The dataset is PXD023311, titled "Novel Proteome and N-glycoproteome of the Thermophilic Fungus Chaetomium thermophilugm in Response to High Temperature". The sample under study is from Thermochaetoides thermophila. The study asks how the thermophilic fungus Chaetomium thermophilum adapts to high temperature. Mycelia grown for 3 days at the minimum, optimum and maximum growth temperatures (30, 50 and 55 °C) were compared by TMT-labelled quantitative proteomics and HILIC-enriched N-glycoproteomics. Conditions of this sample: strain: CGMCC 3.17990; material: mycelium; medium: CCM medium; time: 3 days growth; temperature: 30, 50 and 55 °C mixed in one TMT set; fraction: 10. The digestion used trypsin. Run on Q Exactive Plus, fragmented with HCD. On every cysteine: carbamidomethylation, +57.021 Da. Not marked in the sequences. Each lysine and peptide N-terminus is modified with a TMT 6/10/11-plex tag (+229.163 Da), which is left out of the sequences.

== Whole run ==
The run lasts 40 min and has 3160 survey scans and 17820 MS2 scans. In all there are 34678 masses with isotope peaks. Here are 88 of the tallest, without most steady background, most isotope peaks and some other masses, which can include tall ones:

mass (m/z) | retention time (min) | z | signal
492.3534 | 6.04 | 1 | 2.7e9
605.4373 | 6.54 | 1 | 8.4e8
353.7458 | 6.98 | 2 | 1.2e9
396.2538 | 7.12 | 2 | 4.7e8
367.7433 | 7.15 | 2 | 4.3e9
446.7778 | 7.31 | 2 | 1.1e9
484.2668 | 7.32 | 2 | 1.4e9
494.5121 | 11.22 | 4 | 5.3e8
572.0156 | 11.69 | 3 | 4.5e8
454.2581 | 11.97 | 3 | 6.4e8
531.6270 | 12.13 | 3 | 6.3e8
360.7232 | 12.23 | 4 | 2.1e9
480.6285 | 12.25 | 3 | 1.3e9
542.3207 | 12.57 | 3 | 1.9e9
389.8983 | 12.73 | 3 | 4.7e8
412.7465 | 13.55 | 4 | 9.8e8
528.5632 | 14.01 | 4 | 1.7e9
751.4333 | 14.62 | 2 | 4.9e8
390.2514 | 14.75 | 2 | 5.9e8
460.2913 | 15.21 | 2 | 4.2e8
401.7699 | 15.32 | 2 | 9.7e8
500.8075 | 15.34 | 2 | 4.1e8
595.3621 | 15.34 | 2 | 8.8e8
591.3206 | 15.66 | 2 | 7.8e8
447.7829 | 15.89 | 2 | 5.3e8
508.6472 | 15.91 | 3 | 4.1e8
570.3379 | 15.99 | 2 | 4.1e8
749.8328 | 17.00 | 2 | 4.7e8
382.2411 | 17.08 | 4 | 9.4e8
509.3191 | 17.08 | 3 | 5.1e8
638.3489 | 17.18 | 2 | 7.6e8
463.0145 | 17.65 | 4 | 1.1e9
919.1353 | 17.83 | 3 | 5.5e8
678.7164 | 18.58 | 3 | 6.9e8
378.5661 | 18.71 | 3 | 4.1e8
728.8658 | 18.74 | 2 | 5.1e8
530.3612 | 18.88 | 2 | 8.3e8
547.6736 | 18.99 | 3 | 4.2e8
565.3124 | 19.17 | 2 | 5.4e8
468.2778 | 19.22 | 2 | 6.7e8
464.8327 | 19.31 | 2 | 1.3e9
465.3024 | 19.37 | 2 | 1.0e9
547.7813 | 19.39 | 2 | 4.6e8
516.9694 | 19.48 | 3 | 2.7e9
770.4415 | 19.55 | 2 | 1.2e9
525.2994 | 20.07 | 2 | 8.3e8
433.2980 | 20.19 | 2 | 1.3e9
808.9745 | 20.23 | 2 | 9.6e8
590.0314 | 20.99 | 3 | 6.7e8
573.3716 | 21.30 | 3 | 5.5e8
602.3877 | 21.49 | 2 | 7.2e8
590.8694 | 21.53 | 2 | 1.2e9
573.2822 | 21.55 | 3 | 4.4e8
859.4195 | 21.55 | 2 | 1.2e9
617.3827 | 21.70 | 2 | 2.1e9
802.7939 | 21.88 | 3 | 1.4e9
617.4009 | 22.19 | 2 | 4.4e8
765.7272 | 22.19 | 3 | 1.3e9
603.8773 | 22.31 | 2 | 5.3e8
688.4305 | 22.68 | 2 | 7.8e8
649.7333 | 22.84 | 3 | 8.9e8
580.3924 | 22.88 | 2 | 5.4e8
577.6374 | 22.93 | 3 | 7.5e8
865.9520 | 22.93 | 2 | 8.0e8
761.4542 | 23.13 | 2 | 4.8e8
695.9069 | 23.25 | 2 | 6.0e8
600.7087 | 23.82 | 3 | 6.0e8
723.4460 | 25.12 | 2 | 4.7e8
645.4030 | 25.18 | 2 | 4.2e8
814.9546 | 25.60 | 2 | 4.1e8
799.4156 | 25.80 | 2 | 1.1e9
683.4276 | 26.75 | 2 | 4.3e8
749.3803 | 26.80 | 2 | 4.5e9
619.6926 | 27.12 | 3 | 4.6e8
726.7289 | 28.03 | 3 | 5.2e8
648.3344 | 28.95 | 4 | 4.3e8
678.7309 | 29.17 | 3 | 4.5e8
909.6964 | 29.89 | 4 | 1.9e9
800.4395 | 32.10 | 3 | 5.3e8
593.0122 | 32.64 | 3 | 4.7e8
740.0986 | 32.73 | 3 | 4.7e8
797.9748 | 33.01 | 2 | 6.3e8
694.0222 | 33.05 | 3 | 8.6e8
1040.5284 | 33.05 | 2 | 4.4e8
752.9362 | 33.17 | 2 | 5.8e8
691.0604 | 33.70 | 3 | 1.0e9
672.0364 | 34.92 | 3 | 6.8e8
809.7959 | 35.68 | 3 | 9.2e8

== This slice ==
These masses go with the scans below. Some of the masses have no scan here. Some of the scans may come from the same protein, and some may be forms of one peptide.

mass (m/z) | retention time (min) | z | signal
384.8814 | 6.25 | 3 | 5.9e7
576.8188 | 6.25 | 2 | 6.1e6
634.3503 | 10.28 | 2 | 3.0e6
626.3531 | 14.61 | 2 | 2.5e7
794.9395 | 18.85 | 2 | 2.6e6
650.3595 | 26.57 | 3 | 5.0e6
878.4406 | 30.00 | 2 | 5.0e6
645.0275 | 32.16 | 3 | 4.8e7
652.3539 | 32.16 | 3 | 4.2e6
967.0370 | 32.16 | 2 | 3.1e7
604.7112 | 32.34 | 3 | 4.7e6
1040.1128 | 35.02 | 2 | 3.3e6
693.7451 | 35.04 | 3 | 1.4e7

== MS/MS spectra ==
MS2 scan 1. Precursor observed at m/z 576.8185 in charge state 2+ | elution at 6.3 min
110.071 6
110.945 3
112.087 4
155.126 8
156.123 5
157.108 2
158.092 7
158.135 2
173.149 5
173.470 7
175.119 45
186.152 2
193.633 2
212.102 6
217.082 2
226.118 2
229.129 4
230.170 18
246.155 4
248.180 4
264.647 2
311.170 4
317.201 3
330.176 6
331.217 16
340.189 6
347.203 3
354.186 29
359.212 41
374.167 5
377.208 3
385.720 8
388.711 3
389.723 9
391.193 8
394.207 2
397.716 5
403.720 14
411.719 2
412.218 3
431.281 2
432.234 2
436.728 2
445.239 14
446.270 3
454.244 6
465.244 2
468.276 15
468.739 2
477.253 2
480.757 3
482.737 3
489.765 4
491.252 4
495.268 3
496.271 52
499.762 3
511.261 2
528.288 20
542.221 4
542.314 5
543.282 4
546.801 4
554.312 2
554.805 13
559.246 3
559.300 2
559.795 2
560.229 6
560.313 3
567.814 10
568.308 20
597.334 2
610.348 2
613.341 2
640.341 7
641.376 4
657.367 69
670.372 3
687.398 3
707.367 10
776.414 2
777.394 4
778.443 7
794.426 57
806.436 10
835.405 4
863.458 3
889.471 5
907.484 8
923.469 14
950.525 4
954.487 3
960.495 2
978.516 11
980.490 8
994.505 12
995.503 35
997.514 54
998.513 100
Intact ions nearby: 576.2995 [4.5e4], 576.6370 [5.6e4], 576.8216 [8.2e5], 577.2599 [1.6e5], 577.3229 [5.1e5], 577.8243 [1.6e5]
Interpreted peaks:
mz,ion
110.07,imm. H
112.09,imm. R-NH3
157.11,y1-H2O
158.09,y1-NH3
175.12,y1
212.10,internal PN
229.13,y2-NH3
230.17,cleaved tag
246.16,y2
311.17,internal PNV
330.18,y3-NH3
331.22,a1
347.20,y3
354.19,b4++
359.21,b1
388.71,y7-H2O++
397.72,y7++
403.72,b5++
412.22,internal PNVT
445.24,b6-H2O++
446.27,y4
454.24,b6++
468.28,a2
480.76,b7-H2O++
489.77,b7++
496.27,b2
543.28,y5-NH3
560.31,y5
567.81,precursor-H2O++
568.31,precursor-NH3++
640.34,y6-NH3
657.37,y6
707.37,b4
776.41,y7-H2O
777.39,y7-NH3
778.44,a5
794.43,y7
806.44,b5
889.47,b6-H2O
907.48,b6
950.53,a7
978.52,b7
Peptide matches:
1) EHPNVTAR (very high)

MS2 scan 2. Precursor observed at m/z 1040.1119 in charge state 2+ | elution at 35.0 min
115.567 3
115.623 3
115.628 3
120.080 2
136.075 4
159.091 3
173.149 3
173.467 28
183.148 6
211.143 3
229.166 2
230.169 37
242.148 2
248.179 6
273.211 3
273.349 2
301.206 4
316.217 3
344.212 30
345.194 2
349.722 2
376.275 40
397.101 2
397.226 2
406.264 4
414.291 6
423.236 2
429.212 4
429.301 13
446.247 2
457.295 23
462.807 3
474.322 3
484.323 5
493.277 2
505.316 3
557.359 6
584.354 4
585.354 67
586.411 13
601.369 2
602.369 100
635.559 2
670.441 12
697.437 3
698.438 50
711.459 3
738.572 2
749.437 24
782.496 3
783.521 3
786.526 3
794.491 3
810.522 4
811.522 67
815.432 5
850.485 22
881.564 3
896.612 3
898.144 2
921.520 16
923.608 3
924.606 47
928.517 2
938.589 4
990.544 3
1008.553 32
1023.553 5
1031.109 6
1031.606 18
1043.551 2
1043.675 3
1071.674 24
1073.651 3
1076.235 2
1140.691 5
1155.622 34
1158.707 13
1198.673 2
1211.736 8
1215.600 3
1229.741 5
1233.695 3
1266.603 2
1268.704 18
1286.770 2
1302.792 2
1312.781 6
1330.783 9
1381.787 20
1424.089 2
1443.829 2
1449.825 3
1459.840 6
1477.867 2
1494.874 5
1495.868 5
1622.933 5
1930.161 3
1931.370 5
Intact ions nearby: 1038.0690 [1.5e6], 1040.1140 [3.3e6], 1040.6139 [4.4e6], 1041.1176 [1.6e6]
Interpreted peaks:
mz,ion
120.08,imm. F
230.17,cleaved tag
242.15,internal IQ
316.22,a1
344.21,b1
376.28,y1
429.30,a2
457.30,b2
505.32,y2
557.36,a3
584.35,y3-H2O
585.35,b3
602.37,y3
670.44,a4
698.44,b4
749.44,y4
794.49,b5-NH3
811.52,b5
850.49,y5
896.61,a6
921.52,y6
924.61,b6
990.54,y7-H2O
1008.55,y7
1031.11,precursor-H2O++
1031.61,precursor-NH3++
1043.68,a7
1071.67,b7
1140.69,b8-H2O
1155.62,y8
1158.71,b8
1211.74,b9-H2O
1229.74,b9
1268.70,y9
1302.79,a10
1312.78,b10-H2O
1330.78,b10
1381.79,y10
1459.84,b11-H2O
1477.87,b11
1494.87,y11
1495.87,y11 isotope
1622.93,y12
Peptide matches:
1) NIQILLFSATFPEK (very high)

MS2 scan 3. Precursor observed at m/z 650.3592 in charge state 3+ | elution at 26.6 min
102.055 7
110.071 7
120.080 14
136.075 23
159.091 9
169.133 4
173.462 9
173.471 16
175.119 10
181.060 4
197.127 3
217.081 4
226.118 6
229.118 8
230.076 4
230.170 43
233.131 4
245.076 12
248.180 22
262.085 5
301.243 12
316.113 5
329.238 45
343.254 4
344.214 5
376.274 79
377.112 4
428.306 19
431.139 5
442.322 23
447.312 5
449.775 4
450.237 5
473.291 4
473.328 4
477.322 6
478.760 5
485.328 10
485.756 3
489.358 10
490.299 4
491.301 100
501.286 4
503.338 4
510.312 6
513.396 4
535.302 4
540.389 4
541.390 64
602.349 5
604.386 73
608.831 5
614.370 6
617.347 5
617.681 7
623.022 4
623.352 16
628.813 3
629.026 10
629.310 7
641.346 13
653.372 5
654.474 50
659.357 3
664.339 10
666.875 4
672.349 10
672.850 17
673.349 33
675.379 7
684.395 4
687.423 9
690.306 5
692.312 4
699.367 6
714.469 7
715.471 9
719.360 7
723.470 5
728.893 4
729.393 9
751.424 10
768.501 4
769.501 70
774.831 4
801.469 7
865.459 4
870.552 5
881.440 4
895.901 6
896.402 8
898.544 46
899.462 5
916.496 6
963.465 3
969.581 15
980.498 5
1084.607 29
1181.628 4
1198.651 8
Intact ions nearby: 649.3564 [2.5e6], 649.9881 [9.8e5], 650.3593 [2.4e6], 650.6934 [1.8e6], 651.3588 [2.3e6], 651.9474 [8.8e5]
Interpreted peaks:
mz,ion
102.06,imm. E
217.08,internal DE-CO
229.12,internal ID
230.08,internal DN
230.17,cleaved tag
245.08,internal DE
262.09,internal NM(+15.99)
301.24,a1
316.11,internal DEA
329.24,b1
376.27,y1
377.11,internal DNM(+15.99)
431.14,internal DEAD
442.32,b2
473.29,y2-H2O
491.30,y2
513.40,a3
541.39,b3
604.39,y3
629.03,precursor-CH4SO+++
654.47,b4
687.42,y4-CH4SO
751.42,y4
769.50,b5
801.47,y5-CH4SO
865.46,y5
870.55,a6
898.54,b6
916.50,y6-CH4SO
963.47,y6-NH3
969.58,b7
980.50,y6
1084.61,b8
1181.63,b9-NH3
1198.65,b9
Peptide matches:
1) VLVIDEADNM(+15.99)LDK (very high)

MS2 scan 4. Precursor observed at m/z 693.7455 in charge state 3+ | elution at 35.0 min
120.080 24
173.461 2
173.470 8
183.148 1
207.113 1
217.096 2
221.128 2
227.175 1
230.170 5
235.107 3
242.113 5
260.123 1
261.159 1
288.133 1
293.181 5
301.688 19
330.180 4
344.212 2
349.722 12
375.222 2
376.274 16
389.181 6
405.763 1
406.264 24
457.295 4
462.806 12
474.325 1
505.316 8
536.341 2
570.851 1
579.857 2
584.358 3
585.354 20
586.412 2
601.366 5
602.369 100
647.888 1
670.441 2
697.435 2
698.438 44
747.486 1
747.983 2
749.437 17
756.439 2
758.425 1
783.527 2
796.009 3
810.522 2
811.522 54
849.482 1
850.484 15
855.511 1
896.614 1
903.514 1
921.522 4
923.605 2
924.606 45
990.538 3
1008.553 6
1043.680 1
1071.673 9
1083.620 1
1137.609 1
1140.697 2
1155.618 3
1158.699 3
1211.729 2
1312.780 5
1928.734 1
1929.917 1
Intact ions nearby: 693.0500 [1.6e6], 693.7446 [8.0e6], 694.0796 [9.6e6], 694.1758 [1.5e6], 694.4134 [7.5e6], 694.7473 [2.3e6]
Same neutral mass as scan 2, at another charge and at about the same time. The peaks in common include that scan's y1, y2, y3, y4, y5, y6, y7 and y8.
Interpreted peaks:
mz,ion
120.08,imm. F
207.11,internal FS-CO
217.10,internal FS-H2O
227.18,internal IL
230.17,cleaved tag
235.11,internal FS
242.11,internal SAT-H2O
260.12,internal SAT
261.16,internal LF
301.69,y3++
344.21,b1
375.22,y4++
376.27,y1
457.30,b2
505.32,y2
584.36,y3-H2O
585.35,b3
602.37,y3
670.44,a4
698.44,b4
749.44,y4
783.53,a5
811.52,b5
850.48,y5
896.61,a6
903.51,y6-H2O
921.52,y6
924.61,b6
990.54,y7-H2O
1008.55,y7
1043.68,a7
1071.67,b7
1137.61,y8-H2O
1140.70,b8-H2O
1155.62,y8
1158.70,b8
1211.73,b9-H2O
1312.78,b10-H2O
Peptide matches:
1) NIQILLFSATFPEK (very high)

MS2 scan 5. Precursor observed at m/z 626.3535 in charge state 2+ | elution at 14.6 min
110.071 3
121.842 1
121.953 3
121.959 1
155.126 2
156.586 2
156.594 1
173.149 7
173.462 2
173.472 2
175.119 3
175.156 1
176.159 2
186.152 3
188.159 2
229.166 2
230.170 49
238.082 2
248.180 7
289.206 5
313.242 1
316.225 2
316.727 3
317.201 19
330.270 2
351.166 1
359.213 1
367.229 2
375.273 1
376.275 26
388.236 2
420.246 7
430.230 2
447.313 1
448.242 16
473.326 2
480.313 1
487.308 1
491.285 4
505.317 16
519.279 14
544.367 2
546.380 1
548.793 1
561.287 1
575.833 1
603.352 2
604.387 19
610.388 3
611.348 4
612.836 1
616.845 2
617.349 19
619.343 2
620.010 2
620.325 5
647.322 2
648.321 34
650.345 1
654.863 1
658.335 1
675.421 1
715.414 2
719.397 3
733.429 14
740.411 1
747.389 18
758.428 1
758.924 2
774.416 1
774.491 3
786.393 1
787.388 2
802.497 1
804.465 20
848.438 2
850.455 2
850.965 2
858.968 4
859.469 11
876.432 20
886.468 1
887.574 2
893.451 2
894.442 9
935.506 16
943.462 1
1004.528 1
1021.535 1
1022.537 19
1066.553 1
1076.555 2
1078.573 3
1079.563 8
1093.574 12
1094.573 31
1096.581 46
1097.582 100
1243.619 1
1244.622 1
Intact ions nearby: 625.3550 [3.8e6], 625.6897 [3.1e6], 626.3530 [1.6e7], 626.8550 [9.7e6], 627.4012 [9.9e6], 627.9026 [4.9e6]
Interpreted peaks:
mz,ion
230.17,cleaved tag
289.21,a1
317.20,b1
376.28,y1
420.25,a2
430.23,b2-H2O
448.24,b2
487.31,y2-H2O
491.29,a3
505.32,y2
519.28,b3
604.39,y3
617.35,precursor-H2O++
620.33,a4
648.32,b4
715.41,y4-H2O
719.40,a5
733.43,y4
747.39,b5
804.47,y5
848.44,a6
876.43,b6
935.51,y6
Peptide matches:
1) SMAEVEK (very high)

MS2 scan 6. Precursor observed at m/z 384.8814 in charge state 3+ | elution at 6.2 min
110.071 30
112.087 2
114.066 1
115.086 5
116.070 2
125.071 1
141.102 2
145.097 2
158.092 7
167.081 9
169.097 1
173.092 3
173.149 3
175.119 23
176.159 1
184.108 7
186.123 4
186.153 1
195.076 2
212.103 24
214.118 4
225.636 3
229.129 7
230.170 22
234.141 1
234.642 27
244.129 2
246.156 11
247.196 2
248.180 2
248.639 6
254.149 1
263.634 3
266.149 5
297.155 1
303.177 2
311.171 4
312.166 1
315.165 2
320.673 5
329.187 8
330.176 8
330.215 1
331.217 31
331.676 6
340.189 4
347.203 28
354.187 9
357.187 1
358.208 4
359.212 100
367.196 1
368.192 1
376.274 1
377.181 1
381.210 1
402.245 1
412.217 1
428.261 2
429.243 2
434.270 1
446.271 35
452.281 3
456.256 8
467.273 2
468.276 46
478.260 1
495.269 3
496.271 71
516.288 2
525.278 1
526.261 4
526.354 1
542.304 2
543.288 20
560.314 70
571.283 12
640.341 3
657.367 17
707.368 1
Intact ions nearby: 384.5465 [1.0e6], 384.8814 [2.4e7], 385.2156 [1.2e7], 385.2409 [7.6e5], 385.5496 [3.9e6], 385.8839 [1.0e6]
The same neutral mass as scan 1, at another charge and at about the same time. Shared peaks include that scan's b4, b4++, y1, y2, y3, y4, y5 and y6.
Interpreted peaks:
mz,ion
110.07,imm. H
112.09,imm. R-NH3
145.10,internal TA-CO
158.09,y1-NH3
173.09,internal TA
175.12,y1
184.11,internal PN-CO
186.12,internal NV-CO
212.10,internal PN
214.12,internal NV
229.13,y2-NH3
230.17,cleaved tag
246.16,y2
248.64,b2++
297.16,internal NVT-H2O
311.17,internal PNV
315.17,internal NVT
320.67,y6-NH3++
329.19,y6++
330.18,y3-NH3
331.22,a1
347.20,y3
354.19,b4++
359.21,b1
412.22,internal PNVT
428.26,y4-H2O
429.24,y4-NH3
446.27,y4
468.28,a2
478.26,b2-H2O
496.27,b2
542.30,y5-H2O
543.29,y5-NH3
560.31,y5
640.34,y6-NH3
657.37,y6
707.37,b4
Peptide matches:
1) EHPNVTAR (very high)

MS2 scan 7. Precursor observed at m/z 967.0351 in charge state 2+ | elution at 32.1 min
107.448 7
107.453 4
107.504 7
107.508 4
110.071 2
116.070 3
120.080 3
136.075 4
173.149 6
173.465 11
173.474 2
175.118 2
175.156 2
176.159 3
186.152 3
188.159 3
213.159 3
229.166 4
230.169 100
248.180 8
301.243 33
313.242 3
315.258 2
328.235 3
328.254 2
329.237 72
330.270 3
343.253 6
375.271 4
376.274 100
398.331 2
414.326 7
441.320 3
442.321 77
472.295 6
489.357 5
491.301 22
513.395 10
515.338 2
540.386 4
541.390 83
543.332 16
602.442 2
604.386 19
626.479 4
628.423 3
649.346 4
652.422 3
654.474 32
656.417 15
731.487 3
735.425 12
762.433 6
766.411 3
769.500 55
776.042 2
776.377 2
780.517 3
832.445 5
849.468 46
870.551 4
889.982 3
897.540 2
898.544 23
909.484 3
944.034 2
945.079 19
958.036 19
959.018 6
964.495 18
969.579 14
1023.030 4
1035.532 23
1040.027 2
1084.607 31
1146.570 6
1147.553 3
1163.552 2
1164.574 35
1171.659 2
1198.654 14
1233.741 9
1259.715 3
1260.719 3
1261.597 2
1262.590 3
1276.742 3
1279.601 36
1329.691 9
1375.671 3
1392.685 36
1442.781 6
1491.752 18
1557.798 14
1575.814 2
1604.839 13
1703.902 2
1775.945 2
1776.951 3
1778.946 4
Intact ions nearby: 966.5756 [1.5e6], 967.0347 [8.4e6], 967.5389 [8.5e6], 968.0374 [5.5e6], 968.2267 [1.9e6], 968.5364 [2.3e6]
Against scan 3, this peptide measures about 16.00 Da lighter. The peaks in common include scan 3's b5, b6, b7, b8, b9, y1, y2 and y3. Shifted by that mass: that scan's y4 to 735.43, y5 to 849.47, y6 to 964.50.
Interpreted peaks:
mz,ion
213.16,internal LV
230.17,cleaved tag
301.24,a1
329.24,b1
376.27,y1
414.33,a2
442.32,b2
491.30,y2
513.40,a3
541.39,b3
604.39,y3
626.48,a4
654.47,b4
735.43,y4
769.50,b5
832.45,y5-NH3
849.47,y5
870.55,a6
898.54,b6
958.04,precursor-H2O++
964.50,y6
969.58,b7
1035.53,y7
1084.61,b8
1146.57,y8-H2O
1147.55,y8-NH3
1164.57,y8
1198.65,b9
1261.60,y9-H2O
1279.60,y9
1329.69,b10
1392.69,y10
1442.78,b11
1491.75,y11
1557.80,b12
1604.84,y12
Peptide matches:
1) VLVIDEADNMLDK (very high)

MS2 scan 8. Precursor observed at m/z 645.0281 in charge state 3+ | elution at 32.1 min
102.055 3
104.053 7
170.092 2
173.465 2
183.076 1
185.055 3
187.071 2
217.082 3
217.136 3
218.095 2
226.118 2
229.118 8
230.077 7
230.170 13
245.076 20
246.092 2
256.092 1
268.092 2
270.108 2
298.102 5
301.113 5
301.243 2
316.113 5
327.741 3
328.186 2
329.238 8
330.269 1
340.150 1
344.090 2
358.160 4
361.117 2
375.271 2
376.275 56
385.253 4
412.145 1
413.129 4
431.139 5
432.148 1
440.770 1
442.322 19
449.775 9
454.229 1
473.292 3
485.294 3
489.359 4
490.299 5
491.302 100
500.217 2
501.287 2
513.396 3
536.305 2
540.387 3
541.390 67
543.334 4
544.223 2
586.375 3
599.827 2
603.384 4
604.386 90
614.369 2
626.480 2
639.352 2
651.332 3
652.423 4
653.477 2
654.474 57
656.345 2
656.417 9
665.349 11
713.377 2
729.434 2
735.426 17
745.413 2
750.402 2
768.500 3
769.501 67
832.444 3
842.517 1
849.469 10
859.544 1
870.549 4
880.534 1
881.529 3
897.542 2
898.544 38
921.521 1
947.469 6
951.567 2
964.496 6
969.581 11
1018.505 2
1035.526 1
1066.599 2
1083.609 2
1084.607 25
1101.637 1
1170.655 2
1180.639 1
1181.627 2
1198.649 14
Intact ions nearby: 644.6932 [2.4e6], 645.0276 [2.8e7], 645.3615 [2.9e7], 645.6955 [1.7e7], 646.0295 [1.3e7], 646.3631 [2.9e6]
The same neutral mass as scan 7, at another charge and at about the same time. Shared peaks include that scan's b9, y1, y2, y3, y4, y5, y6 and y7.
Interpreted peaks:
mz,ion
102.06,imm. E
104.05,imm. M
187.07,internal AD
217.08,internal DE-CO
218.10,internal NM-CO
229.12,internal ID
230.08,internal DN
230.17,cleaved tag
245.08,internal DE
246.09,internal NM
298.10,internal DEA-H2O
301.11,internal ADN
301.24,a1
316.11,internal DEA
328.19,internal VID
329.24,b1
340.15,internal IDE-H2O
358.16,internal IDE
361.12,internal DNM
376.28,y1
431.14,internal DEAD
442.32,b2
473.29,y2-H2O
491.30,y2
513.40,a3
541.39,b3
586.38,y3-H2O
604.39,y3
626.48,a4
639.35,precursor-NH3+++
654.47,b4
735.43,y4
769.50,b5
832.44,y5-NH3
849.47,y5
870.55,a6
880.53,b6-H2O
898.54,b6
947.47,y6-NH3
951.57,b7-H2O
964.50,y6
969.58,b7
1018.51,y7-NH3
1035.53,y7
1066.60,b8-H2O
1084.61,b8
1170.66,a9
1180.64,b9-H2O
1181.63,b9-NH3
1198.65,b9
Peptide matches:
1) VLVIDEADNMLDK (very high)

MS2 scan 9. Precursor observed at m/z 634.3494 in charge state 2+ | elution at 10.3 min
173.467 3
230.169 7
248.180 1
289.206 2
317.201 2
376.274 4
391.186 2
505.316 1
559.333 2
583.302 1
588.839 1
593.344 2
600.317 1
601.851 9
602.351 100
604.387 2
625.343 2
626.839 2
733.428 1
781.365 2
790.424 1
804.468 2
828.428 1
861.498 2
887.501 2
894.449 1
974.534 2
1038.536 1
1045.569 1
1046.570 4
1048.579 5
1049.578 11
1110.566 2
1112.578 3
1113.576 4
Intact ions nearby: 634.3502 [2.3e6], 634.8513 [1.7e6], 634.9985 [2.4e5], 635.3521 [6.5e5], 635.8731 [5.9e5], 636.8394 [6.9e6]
Compared with scan 5, the neutral mass is about 15.99 Da heavier. Recurring here: that scan's b1, y1, y2, y3, y4 and y5.
Interpreted peaks:
mz,ion
230.17,cleaved tag
289.21,a1
317.20,b1
376.27,y1
505.32,y2
600.32,b4-CH4SO
602.35,precursor-CH4SO++
604.39,y3
625.34,precursor-H2O++
733.43,y4
804.47,y5
828.43,b6-CH4SO
887.50,y6-CH4SO
Peptide matches:
1) SM(+15.99)AEVEK (high)

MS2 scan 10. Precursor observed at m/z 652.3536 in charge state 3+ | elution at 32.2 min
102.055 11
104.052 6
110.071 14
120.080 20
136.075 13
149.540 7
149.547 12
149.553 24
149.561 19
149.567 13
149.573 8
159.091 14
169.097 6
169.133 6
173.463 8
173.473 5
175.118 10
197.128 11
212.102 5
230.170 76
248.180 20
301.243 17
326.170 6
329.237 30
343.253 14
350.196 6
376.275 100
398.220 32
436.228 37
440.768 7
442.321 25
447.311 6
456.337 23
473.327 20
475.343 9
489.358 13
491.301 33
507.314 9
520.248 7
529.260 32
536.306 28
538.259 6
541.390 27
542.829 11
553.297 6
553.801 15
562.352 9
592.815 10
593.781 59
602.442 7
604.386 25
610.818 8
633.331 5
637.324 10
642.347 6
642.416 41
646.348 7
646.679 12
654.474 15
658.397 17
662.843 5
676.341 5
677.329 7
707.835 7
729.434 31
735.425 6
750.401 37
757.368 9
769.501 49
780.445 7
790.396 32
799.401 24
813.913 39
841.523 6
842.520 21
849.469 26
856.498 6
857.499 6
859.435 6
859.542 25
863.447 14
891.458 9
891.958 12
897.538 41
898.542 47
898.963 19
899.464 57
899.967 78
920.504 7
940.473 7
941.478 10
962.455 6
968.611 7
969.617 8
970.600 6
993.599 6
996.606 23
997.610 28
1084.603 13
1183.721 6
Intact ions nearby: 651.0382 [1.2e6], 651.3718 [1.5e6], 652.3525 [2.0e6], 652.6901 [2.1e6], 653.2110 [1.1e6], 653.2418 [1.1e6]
Compared with scan 8, this peptide measures about 21.98 Da heavier. The peaks in common include that scan's b4, b5, b6, y1, y2, y3, y4 and y5.
Interpreted peaks:
mz,ion
102.06,imm. E
104.05,imm. M
230.17,cleaved tag
301.24,a1
329.24,b1
376.28,y1
442.32,b2
491.30,y2
529.26,y7++
541.39,b3
593.78,y8++
604.39,y3
646.35,precursor-H2O+++
646.68,precursor-NH3+++
654.47,b4
707.84,y10++
735.43,y4
757.37,y11++
769.50,b5
813.91,y12++
849.47,y5
898.54,b6
Peptide matches:
1) VLVIDEADNMLDK plus a sodium ion in place of a proton (+21.982 Da), site not determined (high)

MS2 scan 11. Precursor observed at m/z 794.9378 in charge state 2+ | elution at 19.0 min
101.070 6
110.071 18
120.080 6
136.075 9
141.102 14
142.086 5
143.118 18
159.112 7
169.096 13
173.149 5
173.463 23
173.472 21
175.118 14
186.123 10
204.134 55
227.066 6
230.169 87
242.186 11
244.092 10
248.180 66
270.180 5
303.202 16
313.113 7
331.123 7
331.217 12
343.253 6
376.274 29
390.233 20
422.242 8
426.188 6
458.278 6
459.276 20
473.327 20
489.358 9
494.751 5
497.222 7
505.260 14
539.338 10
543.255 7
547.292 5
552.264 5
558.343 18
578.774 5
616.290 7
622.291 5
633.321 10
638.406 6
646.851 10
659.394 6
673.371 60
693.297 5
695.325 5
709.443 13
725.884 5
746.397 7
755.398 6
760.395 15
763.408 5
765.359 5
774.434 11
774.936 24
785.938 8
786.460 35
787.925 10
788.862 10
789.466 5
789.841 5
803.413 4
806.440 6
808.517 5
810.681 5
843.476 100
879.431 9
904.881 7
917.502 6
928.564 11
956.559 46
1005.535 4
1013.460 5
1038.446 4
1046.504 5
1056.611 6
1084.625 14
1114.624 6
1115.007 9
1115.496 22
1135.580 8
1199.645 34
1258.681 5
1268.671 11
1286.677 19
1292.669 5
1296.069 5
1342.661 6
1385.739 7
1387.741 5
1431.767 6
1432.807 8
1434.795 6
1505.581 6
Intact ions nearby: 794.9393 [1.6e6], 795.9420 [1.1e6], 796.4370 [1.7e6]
Interpreted peaks:
mz,ion
101.07,imm. Q
175.12,y1
230.17,cleaved tag
331.22,b1
459.28,y3
774.43,b5
785.94,precursor-H2O++
1258.68,b9
Peptide matches:
1) TRESANEIQRR (very low)

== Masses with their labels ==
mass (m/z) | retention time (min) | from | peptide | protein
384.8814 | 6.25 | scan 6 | EHPNVTAR | DBP2
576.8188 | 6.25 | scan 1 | EHPNVTAR | DBP2
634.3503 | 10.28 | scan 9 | SM(+15.99)AEVEK | DBP2
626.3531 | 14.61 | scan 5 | SMAEVEK | DBP2
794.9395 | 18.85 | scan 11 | TRESANEIQRR (only a guess) | RNA helicase (G0SDN5), if the peptide is right
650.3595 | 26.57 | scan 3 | VLVIDEADNM(+15.99)LDK | RNA helicase (G0SDN5)
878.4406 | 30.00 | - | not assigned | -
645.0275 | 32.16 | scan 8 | VLVIDEADNMLDK | RNA helicase (G0SDN5)
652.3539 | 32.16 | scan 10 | VLVIDEADNMLDK and a sodium ion in place of a proton (+21.982 Da), position not fixed by the fragments | RNA helicase (G0SDN5)
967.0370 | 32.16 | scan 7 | VLVIDEADNMLDK | RNA helicase (G0SDN5)
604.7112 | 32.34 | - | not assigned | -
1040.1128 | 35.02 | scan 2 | NIQILLFSATFPEK | RNA helicase (G0SDN5)
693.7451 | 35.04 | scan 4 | NIQILLFSATFPEK | RNA helicase (G0SDN5)

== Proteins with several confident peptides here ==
- Scans 1, 5, 6 and 9: 2 peptides of ATP-dependent RNA helicase DBP2 (DBP2, G0SFM2, Chaetomium thermophilum). These scans cover residues 96-110 of its 556 residues.
- Scans 2, 3, 4, 7, 8 and 10: 2 peptides of RNA helicase (CTHT_0052410, G0SDN5, Chaetomium thermophilum). These scans cover residues 317-329 and 346-359 of its 580 residues. Scan 11 may belong here too.